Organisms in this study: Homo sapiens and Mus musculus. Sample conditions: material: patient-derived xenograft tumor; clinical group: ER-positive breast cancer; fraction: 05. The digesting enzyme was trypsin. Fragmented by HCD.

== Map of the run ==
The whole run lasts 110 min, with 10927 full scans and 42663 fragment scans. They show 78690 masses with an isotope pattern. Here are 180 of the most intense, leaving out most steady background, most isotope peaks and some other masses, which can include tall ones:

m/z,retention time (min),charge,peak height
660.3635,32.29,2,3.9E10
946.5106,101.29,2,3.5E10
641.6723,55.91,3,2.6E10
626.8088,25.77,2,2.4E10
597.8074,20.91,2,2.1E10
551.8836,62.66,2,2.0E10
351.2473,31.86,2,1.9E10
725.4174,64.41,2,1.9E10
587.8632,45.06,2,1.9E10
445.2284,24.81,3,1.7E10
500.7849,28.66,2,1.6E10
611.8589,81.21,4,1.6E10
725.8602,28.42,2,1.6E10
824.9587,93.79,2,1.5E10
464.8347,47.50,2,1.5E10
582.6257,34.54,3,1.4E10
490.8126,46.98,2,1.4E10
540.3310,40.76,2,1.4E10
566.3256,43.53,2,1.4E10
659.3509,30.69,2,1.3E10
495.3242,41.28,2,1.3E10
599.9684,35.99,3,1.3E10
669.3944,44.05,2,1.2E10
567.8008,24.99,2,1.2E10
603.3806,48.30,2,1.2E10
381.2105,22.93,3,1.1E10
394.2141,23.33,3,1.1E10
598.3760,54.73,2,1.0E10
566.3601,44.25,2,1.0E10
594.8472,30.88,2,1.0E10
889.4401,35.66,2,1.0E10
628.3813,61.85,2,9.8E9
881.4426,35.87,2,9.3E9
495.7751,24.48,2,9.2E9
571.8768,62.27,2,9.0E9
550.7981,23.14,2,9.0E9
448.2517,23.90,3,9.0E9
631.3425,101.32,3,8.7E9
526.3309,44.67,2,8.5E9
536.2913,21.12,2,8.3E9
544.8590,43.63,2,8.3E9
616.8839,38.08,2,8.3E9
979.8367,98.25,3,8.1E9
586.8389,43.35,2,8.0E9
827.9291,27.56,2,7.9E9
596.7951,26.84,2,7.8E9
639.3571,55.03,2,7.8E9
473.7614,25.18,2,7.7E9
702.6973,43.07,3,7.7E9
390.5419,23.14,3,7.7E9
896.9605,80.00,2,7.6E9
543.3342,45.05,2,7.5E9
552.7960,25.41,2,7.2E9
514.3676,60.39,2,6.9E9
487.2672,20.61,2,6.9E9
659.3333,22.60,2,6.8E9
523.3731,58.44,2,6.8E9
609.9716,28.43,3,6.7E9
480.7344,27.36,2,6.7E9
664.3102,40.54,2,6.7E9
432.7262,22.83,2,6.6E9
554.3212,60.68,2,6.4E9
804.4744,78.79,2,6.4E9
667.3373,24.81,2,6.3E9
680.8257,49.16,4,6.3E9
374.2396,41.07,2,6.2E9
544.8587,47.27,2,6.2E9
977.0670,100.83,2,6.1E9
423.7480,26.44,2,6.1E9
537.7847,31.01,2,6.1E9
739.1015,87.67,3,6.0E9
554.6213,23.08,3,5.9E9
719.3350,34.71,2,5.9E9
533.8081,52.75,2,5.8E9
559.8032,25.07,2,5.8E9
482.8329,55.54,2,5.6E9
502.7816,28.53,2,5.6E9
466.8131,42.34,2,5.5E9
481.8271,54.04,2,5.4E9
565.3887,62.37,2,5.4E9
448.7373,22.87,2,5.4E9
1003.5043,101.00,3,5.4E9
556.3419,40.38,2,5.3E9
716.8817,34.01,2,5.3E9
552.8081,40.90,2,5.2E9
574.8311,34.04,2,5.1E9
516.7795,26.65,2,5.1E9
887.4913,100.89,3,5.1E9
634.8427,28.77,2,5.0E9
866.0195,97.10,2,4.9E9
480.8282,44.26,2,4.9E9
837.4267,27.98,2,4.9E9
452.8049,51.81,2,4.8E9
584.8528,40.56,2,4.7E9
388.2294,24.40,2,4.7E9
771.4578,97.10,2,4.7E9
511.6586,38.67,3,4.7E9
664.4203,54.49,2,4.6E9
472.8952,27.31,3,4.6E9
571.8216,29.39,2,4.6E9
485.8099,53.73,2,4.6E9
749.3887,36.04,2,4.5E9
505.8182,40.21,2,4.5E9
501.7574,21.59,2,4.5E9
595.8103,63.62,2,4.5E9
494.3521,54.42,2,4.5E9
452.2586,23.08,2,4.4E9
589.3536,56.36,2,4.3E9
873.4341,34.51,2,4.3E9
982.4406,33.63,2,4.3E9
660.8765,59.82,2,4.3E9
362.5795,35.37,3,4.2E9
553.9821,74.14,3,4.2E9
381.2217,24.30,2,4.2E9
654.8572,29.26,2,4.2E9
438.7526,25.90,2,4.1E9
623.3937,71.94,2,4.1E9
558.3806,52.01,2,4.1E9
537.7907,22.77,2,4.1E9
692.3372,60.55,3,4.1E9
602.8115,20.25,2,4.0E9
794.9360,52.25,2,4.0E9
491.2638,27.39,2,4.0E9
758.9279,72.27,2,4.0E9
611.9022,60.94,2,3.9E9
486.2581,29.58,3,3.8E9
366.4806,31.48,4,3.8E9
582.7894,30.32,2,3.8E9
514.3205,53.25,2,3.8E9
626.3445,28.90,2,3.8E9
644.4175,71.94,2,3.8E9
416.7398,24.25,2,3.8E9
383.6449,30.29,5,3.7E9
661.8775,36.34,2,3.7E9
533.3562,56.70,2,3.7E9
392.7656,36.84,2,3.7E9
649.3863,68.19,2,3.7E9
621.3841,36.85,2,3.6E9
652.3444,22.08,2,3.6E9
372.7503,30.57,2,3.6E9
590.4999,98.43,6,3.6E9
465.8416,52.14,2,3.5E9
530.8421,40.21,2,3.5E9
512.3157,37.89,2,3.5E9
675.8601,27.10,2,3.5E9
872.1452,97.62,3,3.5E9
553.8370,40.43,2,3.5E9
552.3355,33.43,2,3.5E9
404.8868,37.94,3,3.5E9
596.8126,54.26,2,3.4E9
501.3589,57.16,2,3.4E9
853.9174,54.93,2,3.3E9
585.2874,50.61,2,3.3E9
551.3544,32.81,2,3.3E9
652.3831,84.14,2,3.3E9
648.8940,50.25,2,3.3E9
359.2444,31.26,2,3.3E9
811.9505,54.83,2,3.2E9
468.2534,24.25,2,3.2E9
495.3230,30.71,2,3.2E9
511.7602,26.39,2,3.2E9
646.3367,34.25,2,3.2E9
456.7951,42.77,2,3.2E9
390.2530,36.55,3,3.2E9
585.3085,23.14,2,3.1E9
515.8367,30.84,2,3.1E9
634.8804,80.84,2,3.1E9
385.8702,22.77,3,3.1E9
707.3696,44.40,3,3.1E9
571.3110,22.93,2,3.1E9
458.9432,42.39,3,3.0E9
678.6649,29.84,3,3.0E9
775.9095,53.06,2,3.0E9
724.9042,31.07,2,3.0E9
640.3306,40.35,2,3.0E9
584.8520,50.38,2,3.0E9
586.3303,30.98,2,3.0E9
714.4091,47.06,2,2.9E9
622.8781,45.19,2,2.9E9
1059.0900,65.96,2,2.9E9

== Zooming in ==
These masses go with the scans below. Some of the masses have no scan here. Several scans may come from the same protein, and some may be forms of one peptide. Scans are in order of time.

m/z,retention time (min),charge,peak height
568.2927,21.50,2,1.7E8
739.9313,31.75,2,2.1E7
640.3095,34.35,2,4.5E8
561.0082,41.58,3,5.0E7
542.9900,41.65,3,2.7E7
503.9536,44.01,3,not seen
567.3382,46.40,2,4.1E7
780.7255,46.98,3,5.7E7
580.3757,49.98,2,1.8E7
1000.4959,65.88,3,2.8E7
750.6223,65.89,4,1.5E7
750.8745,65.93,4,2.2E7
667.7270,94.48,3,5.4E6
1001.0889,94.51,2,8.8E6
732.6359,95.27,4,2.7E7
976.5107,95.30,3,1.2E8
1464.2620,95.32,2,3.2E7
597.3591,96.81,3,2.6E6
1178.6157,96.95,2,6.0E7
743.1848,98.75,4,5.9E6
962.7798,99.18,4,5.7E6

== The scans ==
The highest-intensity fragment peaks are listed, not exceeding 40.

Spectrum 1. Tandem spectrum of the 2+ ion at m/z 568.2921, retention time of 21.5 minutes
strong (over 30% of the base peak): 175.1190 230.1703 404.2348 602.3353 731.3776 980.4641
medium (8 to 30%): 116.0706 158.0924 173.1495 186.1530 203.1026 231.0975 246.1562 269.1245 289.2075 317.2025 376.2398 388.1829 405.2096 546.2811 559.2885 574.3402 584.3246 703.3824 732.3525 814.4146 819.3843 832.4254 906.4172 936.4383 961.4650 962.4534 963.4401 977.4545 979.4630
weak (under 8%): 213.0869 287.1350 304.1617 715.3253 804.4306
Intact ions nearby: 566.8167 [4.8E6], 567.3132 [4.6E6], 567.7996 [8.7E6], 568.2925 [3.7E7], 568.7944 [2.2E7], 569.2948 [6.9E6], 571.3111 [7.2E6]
Potential peptides: {"[TMT6plex]-SSPTETER": "firm, 99%"}
Peak assignments: y1-NH3 = 158.09; y1 = 175.12; TE-CO internal = 203.10; TE-H2O internal = 213.09; intact tag = 230.17; TE internal = 231.10; y2-NH3 = 287.14; a1 = 289.21; y2 = 304.16; b1 = 317.20; a2 = 376.24; y3-NH3 = 388.18; b2 = 404.23; y3 = 405.21; p-H2O 2+ = 559.29; a4 = 574.34; b4-H2O = 584.32; b4 = 602.34; a5 = 703.38; y6-NH3 = 715.33; b5 = 731.38; y6 = 732.35; a6 = 804.43; b6-H2O = 814.41; y7 = 819.38; b6 = 832.43; b7 = 961.47

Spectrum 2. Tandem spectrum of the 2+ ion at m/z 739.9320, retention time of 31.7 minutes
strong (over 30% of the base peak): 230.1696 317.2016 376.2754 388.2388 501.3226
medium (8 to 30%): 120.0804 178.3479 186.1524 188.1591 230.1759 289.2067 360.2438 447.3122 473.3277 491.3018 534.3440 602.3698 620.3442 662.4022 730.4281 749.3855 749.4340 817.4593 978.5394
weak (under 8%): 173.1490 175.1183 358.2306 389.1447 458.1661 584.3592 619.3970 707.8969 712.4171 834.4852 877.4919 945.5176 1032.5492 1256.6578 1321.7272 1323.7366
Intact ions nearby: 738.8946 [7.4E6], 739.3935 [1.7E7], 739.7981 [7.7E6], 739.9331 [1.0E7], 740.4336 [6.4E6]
Potential peptides: {"[TMT6plex]-SALTQSQSAK[TMT6plex]": "firm, 99%"}
Peak assignments: intact tag = 230.17; a1 = 289.21; b1 = 317.20; a2 = 360.24; y1 = 376.28; b2 = 388.24; y2 = 447.31; a3 = 473.33; b3 = 501.32; y3 = 534.34; b4-H2O = 584.36; b4 = 602.37; y4 = 662.40; b5-H2O = 712.42; b5 = 730.43; y5 = 749.43; b6 = 817.46; y6 = 877.49; b7 = 945.52; y7 = 978.54; b8 = 1032.55

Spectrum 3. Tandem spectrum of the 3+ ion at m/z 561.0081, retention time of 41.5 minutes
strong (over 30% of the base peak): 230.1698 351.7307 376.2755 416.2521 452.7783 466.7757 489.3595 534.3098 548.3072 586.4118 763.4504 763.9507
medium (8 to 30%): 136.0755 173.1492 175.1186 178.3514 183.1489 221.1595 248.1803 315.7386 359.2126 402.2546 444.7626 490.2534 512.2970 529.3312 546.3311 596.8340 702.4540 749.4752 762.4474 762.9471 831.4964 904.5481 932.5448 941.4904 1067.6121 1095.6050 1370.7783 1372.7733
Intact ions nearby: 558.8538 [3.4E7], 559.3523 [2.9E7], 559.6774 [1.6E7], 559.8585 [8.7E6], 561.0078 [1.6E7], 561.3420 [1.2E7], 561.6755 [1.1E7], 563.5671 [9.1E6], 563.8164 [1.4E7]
Potential peptides: {"[TMT6plex]-K[TMT6plex]DETYPIK[TMT6plex]": "firm, 99%"}
Peak assignments: Imm-Y = 136.08; intact tag = 230.17; b2 2+ = 351.73; y1 = 376.28; b3 2+ = 416.25; b4 2+ = 466.78; y2 = 489.36; b5 2+ = 548.31; y3 = 586.41; b6 2+ = 596.83; b2 = 702.45; y4 = 749.48; b3 = 831.50; a4 = 904.55; b4 = 932.54; a5 = 1067.61; b5 = 1095.61

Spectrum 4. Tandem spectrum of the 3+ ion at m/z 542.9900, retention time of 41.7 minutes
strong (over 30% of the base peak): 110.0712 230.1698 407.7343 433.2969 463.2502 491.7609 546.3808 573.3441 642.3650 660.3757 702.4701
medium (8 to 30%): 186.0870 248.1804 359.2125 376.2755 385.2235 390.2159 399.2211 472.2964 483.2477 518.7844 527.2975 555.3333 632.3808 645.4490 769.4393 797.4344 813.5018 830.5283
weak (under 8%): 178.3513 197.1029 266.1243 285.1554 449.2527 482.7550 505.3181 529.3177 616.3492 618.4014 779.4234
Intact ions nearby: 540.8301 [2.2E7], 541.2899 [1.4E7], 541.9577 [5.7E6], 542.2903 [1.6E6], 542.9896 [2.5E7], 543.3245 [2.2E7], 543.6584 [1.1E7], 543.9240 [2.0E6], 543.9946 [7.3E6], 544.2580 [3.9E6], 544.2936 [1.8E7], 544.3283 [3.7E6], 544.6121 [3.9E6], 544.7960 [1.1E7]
Potential peptides: {"[TMT6plex]-ELTSHQGVLGK[TMT6plex]": "firm, 99%"}
Peak assignments: Imm-H = 110.07; QG internal = 186.09; intact tag = 230.17; HQ internal = 266.12; QGV internal = 285.16; b1 = 359.21; y1 = 376.28; b5-H2O 2+ = 390.22; b5 2+ = 399.22; y2 = 433.30; b6 2+ = 463.25; b2 = 472.30; b7-H2O 2+ = 482.76; b7-NH3 2+ = 483.25; b7 2+ = 491.76; y3 = 546.38; b3-H2O = 555.33; b3 = 573.34; a4 = 632.38; b4-H2O = 642.37; y4 = 645.45; b4 = 660.38; y5 = 702.47; a5 = 769.44; b5-H2O = 779.42; b5 = 797.43; y6-NH3 = 813.50; y6 = 830.53

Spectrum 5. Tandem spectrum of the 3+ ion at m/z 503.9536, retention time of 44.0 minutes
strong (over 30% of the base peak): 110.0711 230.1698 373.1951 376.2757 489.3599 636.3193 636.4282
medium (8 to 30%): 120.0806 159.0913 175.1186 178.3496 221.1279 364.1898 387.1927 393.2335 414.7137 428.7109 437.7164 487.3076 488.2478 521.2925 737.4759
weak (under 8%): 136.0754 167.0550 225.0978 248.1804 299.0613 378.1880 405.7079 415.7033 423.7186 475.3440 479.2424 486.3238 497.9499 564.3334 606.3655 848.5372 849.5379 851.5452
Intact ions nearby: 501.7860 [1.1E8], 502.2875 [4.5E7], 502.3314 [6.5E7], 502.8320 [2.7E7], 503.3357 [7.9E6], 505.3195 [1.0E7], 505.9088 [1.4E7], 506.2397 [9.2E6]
Potential peptides: {"[TMT6plex]-YQDHTFLK[TMT6plex]": "firm, 99%"}
Peak assignments: Imm-H = 110.07; Imm-F = 120.08; Imm-Y = 136.08; intact tag = 230.17; y1 = 376.28; b4-H2O 2+ = 378.19; b4 2+ = 387.19; b1 = 393.23; b5-H2O 2+ = 428.71; b5 2+ = 437.72; y2 = 489.36; p-H2O 3+ = 497.95; b2 = 521.29; b3 = 636.32; y3 = 636.43; y4 = 737.48

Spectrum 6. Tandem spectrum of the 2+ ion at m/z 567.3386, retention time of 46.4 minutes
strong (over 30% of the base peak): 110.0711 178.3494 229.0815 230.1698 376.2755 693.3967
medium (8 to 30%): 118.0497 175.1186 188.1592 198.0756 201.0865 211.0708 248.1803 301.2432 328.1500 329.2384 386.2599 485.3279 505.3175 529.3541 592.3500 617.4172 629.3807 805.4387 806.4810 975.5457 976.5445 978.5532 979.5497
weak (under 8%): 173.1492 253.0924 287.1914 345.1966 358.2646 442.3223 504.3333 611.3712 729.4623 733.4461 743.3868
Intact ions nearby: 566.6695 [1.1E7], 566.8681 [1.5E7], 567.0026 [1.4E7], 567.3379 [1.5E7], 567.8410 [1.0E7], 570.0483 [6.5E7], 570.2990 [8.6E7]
Potential peptides: {"[TMT6plex]-VLSISTER": "good, 90%"}
Peak assignments: y1 = 175.12; intact tag = 230.17; a1 = 301.24; b1 = 329.24; b2 = 442.32; b3 = 529.35; y7 = 805.44

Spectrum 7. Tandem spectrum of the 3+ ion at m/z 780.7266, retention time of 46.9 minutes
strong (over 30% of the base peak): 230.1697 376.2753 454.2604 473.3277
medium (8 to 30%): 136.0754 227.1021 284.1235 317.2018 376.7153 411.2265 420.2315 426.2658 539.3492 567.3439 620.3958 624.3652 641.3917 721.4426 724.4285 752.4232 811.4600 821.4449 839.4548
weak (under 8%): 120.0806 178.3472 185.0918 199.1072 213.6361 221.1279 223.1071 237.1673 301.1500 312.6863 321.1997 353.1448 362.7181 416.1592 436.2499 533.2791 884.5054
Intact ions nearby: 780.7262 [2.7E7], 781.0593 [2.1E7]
Potential peptides: {"[TMT6plex]-SHLGQSPEGC[Carbamidomethyl]SSYTFPK[TMT6plex]": "firm, 99%"}
Peak assignments: Imm-F = 120.08; Imm-Y = 136.08; SP internal = 185.09; PE-CO internal = 199.11; PE internal = 227.10; intact tag = 230.17; y2 2+ = 237.17; PEG internal = 284.12; b4 2+ = 312.69; b1 = 317.20; y1 = 376.28; b5 2+ = 376.72; b6-H2O 2+ = 411.23; b6 2+ = 420.23; a2 = 426.27; b2-H2O = 436.25; b2 = 454.26; y2 = 473.33; b8 2+ = 533.28; a3 = 539.35; b3 = 567.34; y3 = 620.40; b4 = 624.37; y4 = 721.44; a5 = 724.43; b5 = 752.42; a6 = 811.46; b6-H2O = 821.44; b6 = 839.45; y5 = 884.51

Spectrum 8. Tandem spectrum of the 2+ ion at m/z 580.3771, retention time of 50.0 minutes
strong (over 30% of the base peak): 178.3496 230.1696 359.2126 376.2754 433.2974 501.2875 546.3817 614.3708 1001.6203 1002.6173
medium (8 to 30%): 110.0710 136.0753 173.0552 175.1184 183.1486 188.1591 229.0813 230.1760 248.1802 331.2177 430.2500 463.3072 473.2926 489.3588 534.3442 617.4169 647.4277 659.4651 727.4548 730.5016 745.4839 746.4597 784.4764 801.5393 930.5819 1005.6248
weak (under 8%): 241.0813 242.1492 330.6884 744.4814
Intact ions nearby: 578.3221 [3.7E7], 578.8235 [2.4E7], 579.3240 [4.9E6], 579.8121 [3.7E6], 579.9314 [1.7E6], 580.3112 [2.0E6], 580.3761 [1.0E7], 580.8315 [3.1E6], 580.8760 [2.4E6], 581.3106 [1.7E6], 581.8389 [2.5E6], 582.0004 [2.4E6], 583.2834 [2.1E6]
Potential peptides: {"[TMT6plex]-EAAILGK[TMT6plex]": "firm, 99%"}
Peak assignments: intact tag = 230.17; a1 = 331.22; b1 = 359.21; y1 = 376.28; b2 = 430.25; y2 = 433.30; a3 = 473.29; b3 = 501.29; y3 = 546.38; b4 = 614.37; y4 = 659.47; b5 = 727.45; y5 = 730.50; b6 = 784.48; y6 = 801.54

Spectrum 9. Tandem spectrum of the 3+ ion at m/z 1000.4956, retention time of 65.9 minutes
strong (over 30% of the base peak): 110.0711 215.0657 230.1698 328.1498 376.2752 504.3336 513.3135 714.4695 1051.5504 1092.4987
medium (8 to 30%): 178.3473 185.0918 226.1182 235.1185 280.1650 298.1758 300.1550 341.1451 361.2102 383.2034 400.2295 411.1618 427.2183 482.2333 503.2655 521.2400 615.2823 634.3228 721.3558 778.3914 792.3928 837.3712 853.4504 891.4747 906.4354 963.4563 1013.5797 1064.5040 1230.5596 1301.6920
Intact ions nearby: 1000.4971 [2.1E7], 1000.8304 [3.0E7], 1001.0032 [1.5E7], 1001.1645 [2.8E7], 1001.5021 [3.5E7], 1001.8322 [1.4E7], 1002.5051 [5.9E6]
Potential peptides: {"[TMT6plex]-MC[Carbamidomethyl]LSANGEHPSLVSC[Carbamidomethyl]NPSDPLQK[TMT6plex]": "firm, 99%"}
Peak assignments: Imm-H = 110.07; PS internal = 185.09; intact tag = 230.17; HP internal = 235.12; PSL-H2O internal = 280.17; PSL internal = 298.18; b1 = 361.21; y1 = 376.28; y2 = 504.33; b2 = 521.24; b9 2+ = 615.28; b3 = 634.32; y4 = 714.47; b4 = 721.36; b5 = 792.39; b6 = 906.44; b7 = 963.46; y7 = 1013.58; a8 = 1064.50; b8 = 1092.50

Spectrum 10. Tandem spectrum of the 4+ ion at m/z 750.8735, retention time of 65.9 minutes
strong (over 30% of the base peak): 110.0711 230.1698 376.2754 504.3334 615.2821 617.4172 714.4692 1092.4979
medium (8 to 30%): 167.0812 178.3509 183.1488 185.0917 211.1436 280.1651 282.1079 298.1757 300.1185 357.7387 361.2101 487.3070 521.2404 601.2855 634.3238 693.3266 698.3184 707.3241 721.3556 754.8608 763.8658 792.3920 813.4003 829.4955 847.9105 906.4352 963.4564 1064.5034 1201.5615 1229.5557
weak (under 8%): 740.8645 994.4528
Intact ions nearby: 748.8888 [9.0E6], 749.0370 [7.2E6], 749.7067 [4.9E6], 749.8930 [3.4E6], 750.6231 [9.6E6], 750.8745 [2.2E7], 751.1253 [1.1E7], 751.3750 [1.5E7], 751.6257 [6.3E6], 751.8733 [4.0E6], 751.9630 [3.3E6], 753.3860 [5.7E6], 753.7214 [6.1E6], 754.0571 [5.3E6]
Potential peptides: {"[TMT6plex]-MC[Carbamidomethyl]LSANGEHPSLVSC[Carbamidomethyl]NPSDPLQK[TMT6plex] with an M+1 precursor": "good, 90%", "[TMT6plex]-MC[Carbamidomethyl]LSANGEHPSLVSC[Carbamidomethyl]N[Deamidated]PSDPLQK[TMT6plex]": "speculative, 10%"}
Peak assignments (first sequence): Imm-H = 110.07; PS-H2O internal = 167.08; PL-CO internal = 183.15; PS internal = 185.09; PL internal = 211.14; intact tag = 230.17; PSL-H2O internal = 280.17; PSD-H2O internal = 282.11; PSL internal = 298.18; PSD internal = 300.12; y4 2+ = 357.74; b1 = 361.21; y1 = 376.28; y2-NH3 = 487.31; y2 = 504.33; b2 = 521.24; b9 2+ = 615.28; y3 = 617.42; b3 = 634.32; b11-H2O 2+ = 698.32; b11 2+ = 707.32; y4 = 714.47; b4 = 721.36; b12-H2O 2+ = 754.86; b12 2+ = 763.87; b5 = 792.39; b13 2+ = 813.40; y5 = 829.50; b14-H2O 2+ = 847.91; b6 = 906.44; b7 = 963.46; a8 = 1064.50; b8 = 1092.50; a9 = 1201.56; b9 = 1229.56

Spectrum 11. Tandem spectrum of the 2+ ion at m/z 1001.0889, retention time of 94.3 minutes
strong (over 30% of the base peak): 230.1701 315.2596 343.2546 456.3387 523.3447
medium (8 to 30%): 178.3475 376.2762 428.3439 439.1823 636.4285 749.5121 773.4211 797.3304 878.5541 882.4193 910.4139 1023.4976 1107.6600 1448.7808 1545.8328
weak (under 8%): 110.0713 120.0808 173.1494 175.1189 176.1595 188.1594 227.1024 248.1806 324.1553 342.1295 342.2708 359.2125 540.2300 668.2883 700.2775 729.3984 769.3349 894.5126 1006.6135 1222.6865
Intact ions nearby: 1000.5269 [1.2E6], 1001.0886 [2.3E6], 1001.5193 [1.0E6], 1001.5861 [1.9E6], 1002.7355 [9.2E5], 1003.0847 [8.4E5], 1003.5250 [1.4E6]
Potential peptides: {"[TMT6plex]-LLPPEDTQELIFK[TMT6plex]": "firm, 99%"}
Peak assignments: Imm-F = 120.08; PE internal = 227.10; intact tag = 230.17; a1 = 315.26; PPE internal = 324.16; PED internal = 342.13; b1 = 343.25; y1 = 376.28; a2 = 428.34; PPED internal = 439.18; b2 = 456.34; y2 = 523.34; PPEDT internal = 540.23; y3 = 636.43; PPEDTQ internal = 668.29; PEDTQE internal = 700.28; y4 = 749.51; y11 2+ = 773.42; y5 = 878.55; b6 = 894.51; y6 = 1006.61; y7 = 1107.66; y8 = 1222.69; y10 = 1448.78; y11 = 1545.83

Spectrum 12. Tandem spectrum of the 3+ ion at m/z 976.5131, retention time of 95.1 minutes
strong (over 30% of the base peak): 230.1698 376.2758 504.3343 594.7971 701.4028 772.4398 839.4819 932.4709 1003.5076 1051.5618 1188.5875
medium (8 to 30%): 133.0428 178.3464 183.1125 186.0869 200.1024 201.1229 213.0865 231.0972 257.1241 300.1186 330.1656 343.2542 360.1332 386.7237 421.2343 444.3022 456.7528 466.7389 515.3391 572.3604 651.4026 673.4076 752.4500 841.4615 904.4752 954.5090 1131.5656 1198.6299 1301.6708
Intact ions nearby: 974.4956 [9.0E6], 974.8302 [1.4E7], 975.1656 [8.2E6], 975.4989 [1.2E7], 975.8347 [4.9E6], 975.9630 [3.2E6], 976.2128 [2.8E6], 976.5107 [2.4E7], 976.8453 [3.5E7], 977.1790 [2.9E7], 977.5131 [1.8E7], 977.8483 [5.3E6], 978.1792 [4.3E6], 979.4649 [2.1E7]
Potential peptides: {"[TMT6plex]-LTAGEAC[Carbamidomethyl]AQGLVTEVFPDSTFQK[TMT6plex]": "firm, 99%"}
Peak assignments: Imm-C(cam) = 133.04; VT-H2O internal = 183.11; QG internal = 186.09; AQ internal = 200.10; VT internal = 201.12; PD internal = 213.09; intact tag = 230.17; TE internal = 231.10; AQG internal = 257.12; PDS internal = 300.12; VTE internal = 330.17; b1 = 343.25; C[Carbamidomethyl]AQ internal = 360.13; y1 = 376.28; b2 = 444.30; y2 = 504.33; b3 = 515.34; b4 = 572.36; y3 = 651.40; a5 = 673.41; b5 = 701.40; y4 = 752.45; b6 = 772.44; y5 = 839.48; a7 = 904.48; b7 = 932.47; y6 = 954.51; b8 = 1003.51; y7 = 1051.56; b9 = 1131.57; b10 = 1188.59; y8 = 1198.63; b11 = 1301.67

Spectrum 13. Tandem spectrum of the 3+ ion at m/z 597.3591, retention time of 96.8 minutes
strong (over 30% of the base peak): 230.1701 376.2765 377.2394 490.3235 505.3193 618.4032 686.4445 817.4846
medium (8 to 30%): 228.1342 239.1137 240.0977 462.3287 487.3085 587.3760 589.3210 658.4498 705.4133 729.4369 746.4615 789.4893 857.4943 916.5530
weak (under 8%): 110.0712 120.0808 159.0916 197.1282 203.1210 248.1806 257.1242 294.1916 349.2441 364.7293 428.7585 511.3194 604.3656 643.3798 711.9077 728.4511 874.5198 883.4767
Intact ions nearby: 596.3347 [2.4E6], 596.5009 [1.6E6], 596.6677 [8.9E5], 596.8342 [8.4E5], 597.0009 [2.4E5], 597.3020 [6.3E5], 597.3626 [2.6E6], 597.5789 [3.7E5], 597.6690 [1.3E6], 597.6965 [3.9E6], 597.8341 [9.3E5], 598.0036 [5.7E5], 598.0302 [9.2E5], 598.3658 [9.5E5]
Potential peptides: {"[TMT6plex]-FIPVMVQQLEK[TMT6plex]": "firm, 99%"}
Peak assignments: Imm-F = 120.08; PV internal = 197.13; VQ internal = 228.13; intact tag = 230.17; QQ internal = 257.12; a1 = 349.24; y4-H2O 2+ = 364.73; y1 = 376.28; b1 = 377.24; y5-H2O 2+ = 428.76; a2 = 462.33; y2-H2O = 487.31; b2 = 490.32; y2 = 505.32; b3 = 587.38; y3 = 618.40; a4 = 658.45; b4 = 686.44; y4-H2O = 728.45; y4-NH3 = 729.44; y4 = 746.46; a5 = 789.49; b5 = 817.48; y5-NH3 = 857.49; y5 = 874.52; b6 = 916.55

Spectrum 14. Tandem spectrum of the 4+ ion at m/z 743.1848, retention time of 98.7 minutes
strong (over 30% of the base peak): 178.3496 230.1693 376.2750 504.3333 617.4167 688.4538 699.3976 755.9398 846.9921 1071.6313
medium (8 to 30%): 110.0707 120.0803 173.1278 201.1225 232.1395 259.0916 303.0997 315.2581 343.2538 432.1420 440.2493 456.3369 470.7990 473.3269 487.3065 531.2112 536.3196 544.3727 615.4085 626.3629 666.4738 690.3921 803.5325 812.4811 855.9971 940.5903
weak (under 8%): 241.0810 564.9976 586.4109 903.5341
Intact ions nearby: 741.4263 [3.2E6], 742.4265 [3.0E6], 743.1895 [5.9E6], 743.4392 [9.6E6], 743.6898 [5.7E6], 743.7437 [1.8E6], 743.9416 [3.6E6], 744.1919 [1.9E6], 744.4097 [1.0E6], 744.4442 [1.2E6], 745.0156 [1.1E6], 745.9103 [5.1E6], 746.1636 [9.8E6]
Potential peptides: {"[TMT6plex]-LLPLHHMPTQLLSIEESLALQK[TMT6plex]": "firm, 99%"}
Peak assignments: Imm-H = 110.07; LS-CO internal = 173.13; LS internal = 201.12; intact tag = 230.17; EE-H2O internal = 241.08; EE internal = 259.09; a1 = 315.26; b1 = 343.25; y1 = 376.28; PTQL internal = 440.25; b2 = 456.34; b6 2+ = 470.80; y2-NH3 = 487.31; y2 = 504.33; b7 2+ = 536.32; y3 = 617.42; b9-H2O 2+ = 626.36; b4 = 666.47; y4 = 688.45; b10-H2O 2+ = 690.39; b10 2+ = 699.40; b11 2+ = 755.94; b5 = 803.53; b12 2+ = 812.48; b13-H2O 2+ = 846.99; b13 2+ = 856.00; b14-H2O 2+ = 903.53; b6 = 940.59; b7 = 1071.63

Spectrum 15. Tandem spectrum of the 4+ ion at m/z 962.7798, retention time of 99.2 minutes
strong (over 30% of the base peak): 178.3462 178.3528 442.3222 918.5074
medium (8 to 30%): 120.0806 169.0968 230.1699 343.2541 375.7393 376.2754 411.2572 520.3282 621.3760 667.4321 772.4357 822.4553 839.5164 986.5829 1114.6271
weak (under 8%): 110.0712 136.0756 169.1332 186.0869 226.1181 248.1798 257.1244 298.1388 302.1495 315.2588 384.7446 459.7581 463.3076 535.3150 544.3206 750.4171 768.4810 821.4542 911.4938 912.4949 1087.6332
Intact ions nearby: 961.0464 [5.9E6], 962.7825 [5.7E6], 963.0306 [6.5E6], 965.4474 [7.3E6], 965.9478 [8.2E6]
Potential peptides: {"[TMT6plex]-LVPQTAFTVTANAVANAAIQHNASLPVPAETGSK[TMT6plex] with an M+1 precursor": "tentative, 45%", "[TMT6plex]-LVPQTAFTVTANAVAN[Deamidated]AAIQHNASLPVPAETGSK[TMT6plex]": "speculative, 20%", "[TMT6plex]-LVPQTAFTVTANAVANAAIQHN[Deamidated]ASLPVPAETGSK[TMT6plex]": "speculative, 20%", "[TMT6plex]-LVPQTAFTVTAN[Deamidated]AVANAAIQHNASLPVPAETGSK[TMT6plex]": "speculative, 5%"}
Peak assignments (first sequence): Imm-H = 110.07; Imm-F = 120.08; PA internal = 169.10; AN internal = 186.09; PQ internal = 226.12; intact tag = 230.17; ANA internal = 257.12; PAE internal = 298.14; a1 = 315.26; b1 = 343.25; y1 = 376.28; b2 = 442.32; y7 2+ = 459.76; y2 = 463.31; y3 = 520.33; y4 = 621.38; b4 = 667.43; y5 = 750.42; b5 = 768.48; y6 = 821.45; y6 isotope = 822.46; b6 = 839.52; y7 = 918.51; b7 = 986.58; b8 = 1087.63; y9 = 1114.63

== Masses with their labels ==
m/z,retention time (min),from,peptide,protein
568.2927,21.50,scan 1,[TMT6plex]-SSPTETER,S100A11
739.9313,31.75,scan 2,[TMT6plex]-SALTQSQSAK[TMT6plex],EMSY
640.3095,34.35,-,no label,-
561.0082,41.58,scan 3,[TMT6plex]-K[TMT6plex]DETYPIK[TMT6plex],GALNT3 (or a close relative)
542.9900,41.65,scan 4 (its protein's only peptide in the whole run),[TMT6plex]-ELTSHQGVLGK[TMT6plex],LRMDA (rests on one peptide)
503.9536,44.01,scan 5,[TMT6plex]-YQDHTFLK[TMT6plex],URB1
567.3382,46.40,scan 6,[TMT6plex]-VLSISTER,EMSY
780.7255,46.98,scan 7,[TMT6plex]-SHLGQSPEGC[Carbamidomethyl]SSYTFPK[TMT6plex],ECI2
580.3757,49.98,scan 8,[TMT6plex]-EAAILGK[TMT6plex],TXNRD3
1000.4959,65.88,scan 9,[TMT6plex]-MC[Carbamidomethyl]LSANGEHPSLVSC[Carbamidomethyl]NPSDPLQK[TMT6plex],GALNT3
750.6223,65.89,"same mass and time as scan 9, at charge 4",[TMT6plex]-MC[Carbamidomethyl]LSANGEHPSLVSC[Carbamidomethyl]NPSDPLQK[TMT6plex],GALNT3
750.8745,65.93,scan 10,[TMT6plex]-MC[Carbamidomethyl]LSANGEHPSLVSC[Carbamidomethyl]NPSDPLQK[TMT6plex] with an M+1 precursor,GALNT3
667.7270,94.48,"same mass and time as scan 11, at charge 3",[TMT6plex]-LLPPEDTQELIFK[TMT6plex],URB1
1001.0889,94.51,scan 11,[TMT6plex]-LLPPEDTQELIFK[TMT6plex],URB1
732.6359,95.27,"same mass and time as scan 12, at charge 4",[TMT6plex]-LTAGEAC[Carbamidomethyl]AQGLVTEVFPDSTFQK[TMT6plex],ECI2
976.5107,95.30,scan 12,[TMT6plex]-LTAGEAC[Carbamidomethyl]AQGLVTEVFPDSTFQK[TMT6plex],ECI2
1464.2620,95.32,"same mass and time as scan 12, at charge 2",[TMT6plex]-LTAGEAC[Carbamidomethyl]AQGLVTEVFPDSTFQK[TMT6plex],ECI2
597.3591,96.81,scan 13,[TMT6plex]-FIPVMVQQLEK[TMT6plex],TXNRD3
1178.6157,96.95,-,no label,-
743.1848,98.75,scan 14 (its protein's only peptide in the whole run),[TMT6plex]-LLPLHHMPTQLLSIEESLALQK[TMT6plex],POLR2M (rests on one peptide)
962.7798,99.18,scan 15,[TMT6plex]-LVPQTAFTVTANAVANAAIQHNASLPVPAETGSK[TMT6plex] with an M+1 precursor (uncertain),EMSY

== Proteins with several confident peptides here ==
- Scans 2, 6 and 15: 3 peptides of BRCA2-interacting transcriptional repressor EMSY (EMSY, Q7Z589). These scans cover residues 55-62, 106-139 and 941-950 of its 1322 residues.
- Scans 3, 9 and 10: 2 peptides of Polypeptide N-acetylgalactosaminyltransferase 3 (GALNT3, Q14435). These scans cover residues 351-358 and 604-626 of its 633 residues. 1 of the peptides could also come from a close relative.
- Scans 5 and 11: 2 peptides of Nucleolar pre-ribosomal-associated protein 1 (URB1, O60287). These scans cover residues 1442-1449 and 1615-1627 of its 2271 residues.
- Scans 7 and 12: 2 peptides of Enoyl-CoA delta isomerase 2 (ECI2, O75521). These scans cover residues 273-289 and 306-328 of its 394 residues.
- Scans 8 and 13: 2 peptides of Thioredoxin reductase 3 (TXNRD3, Q86VQ6). These scans cover residues 174-180 and 395-405 of its 643 residues.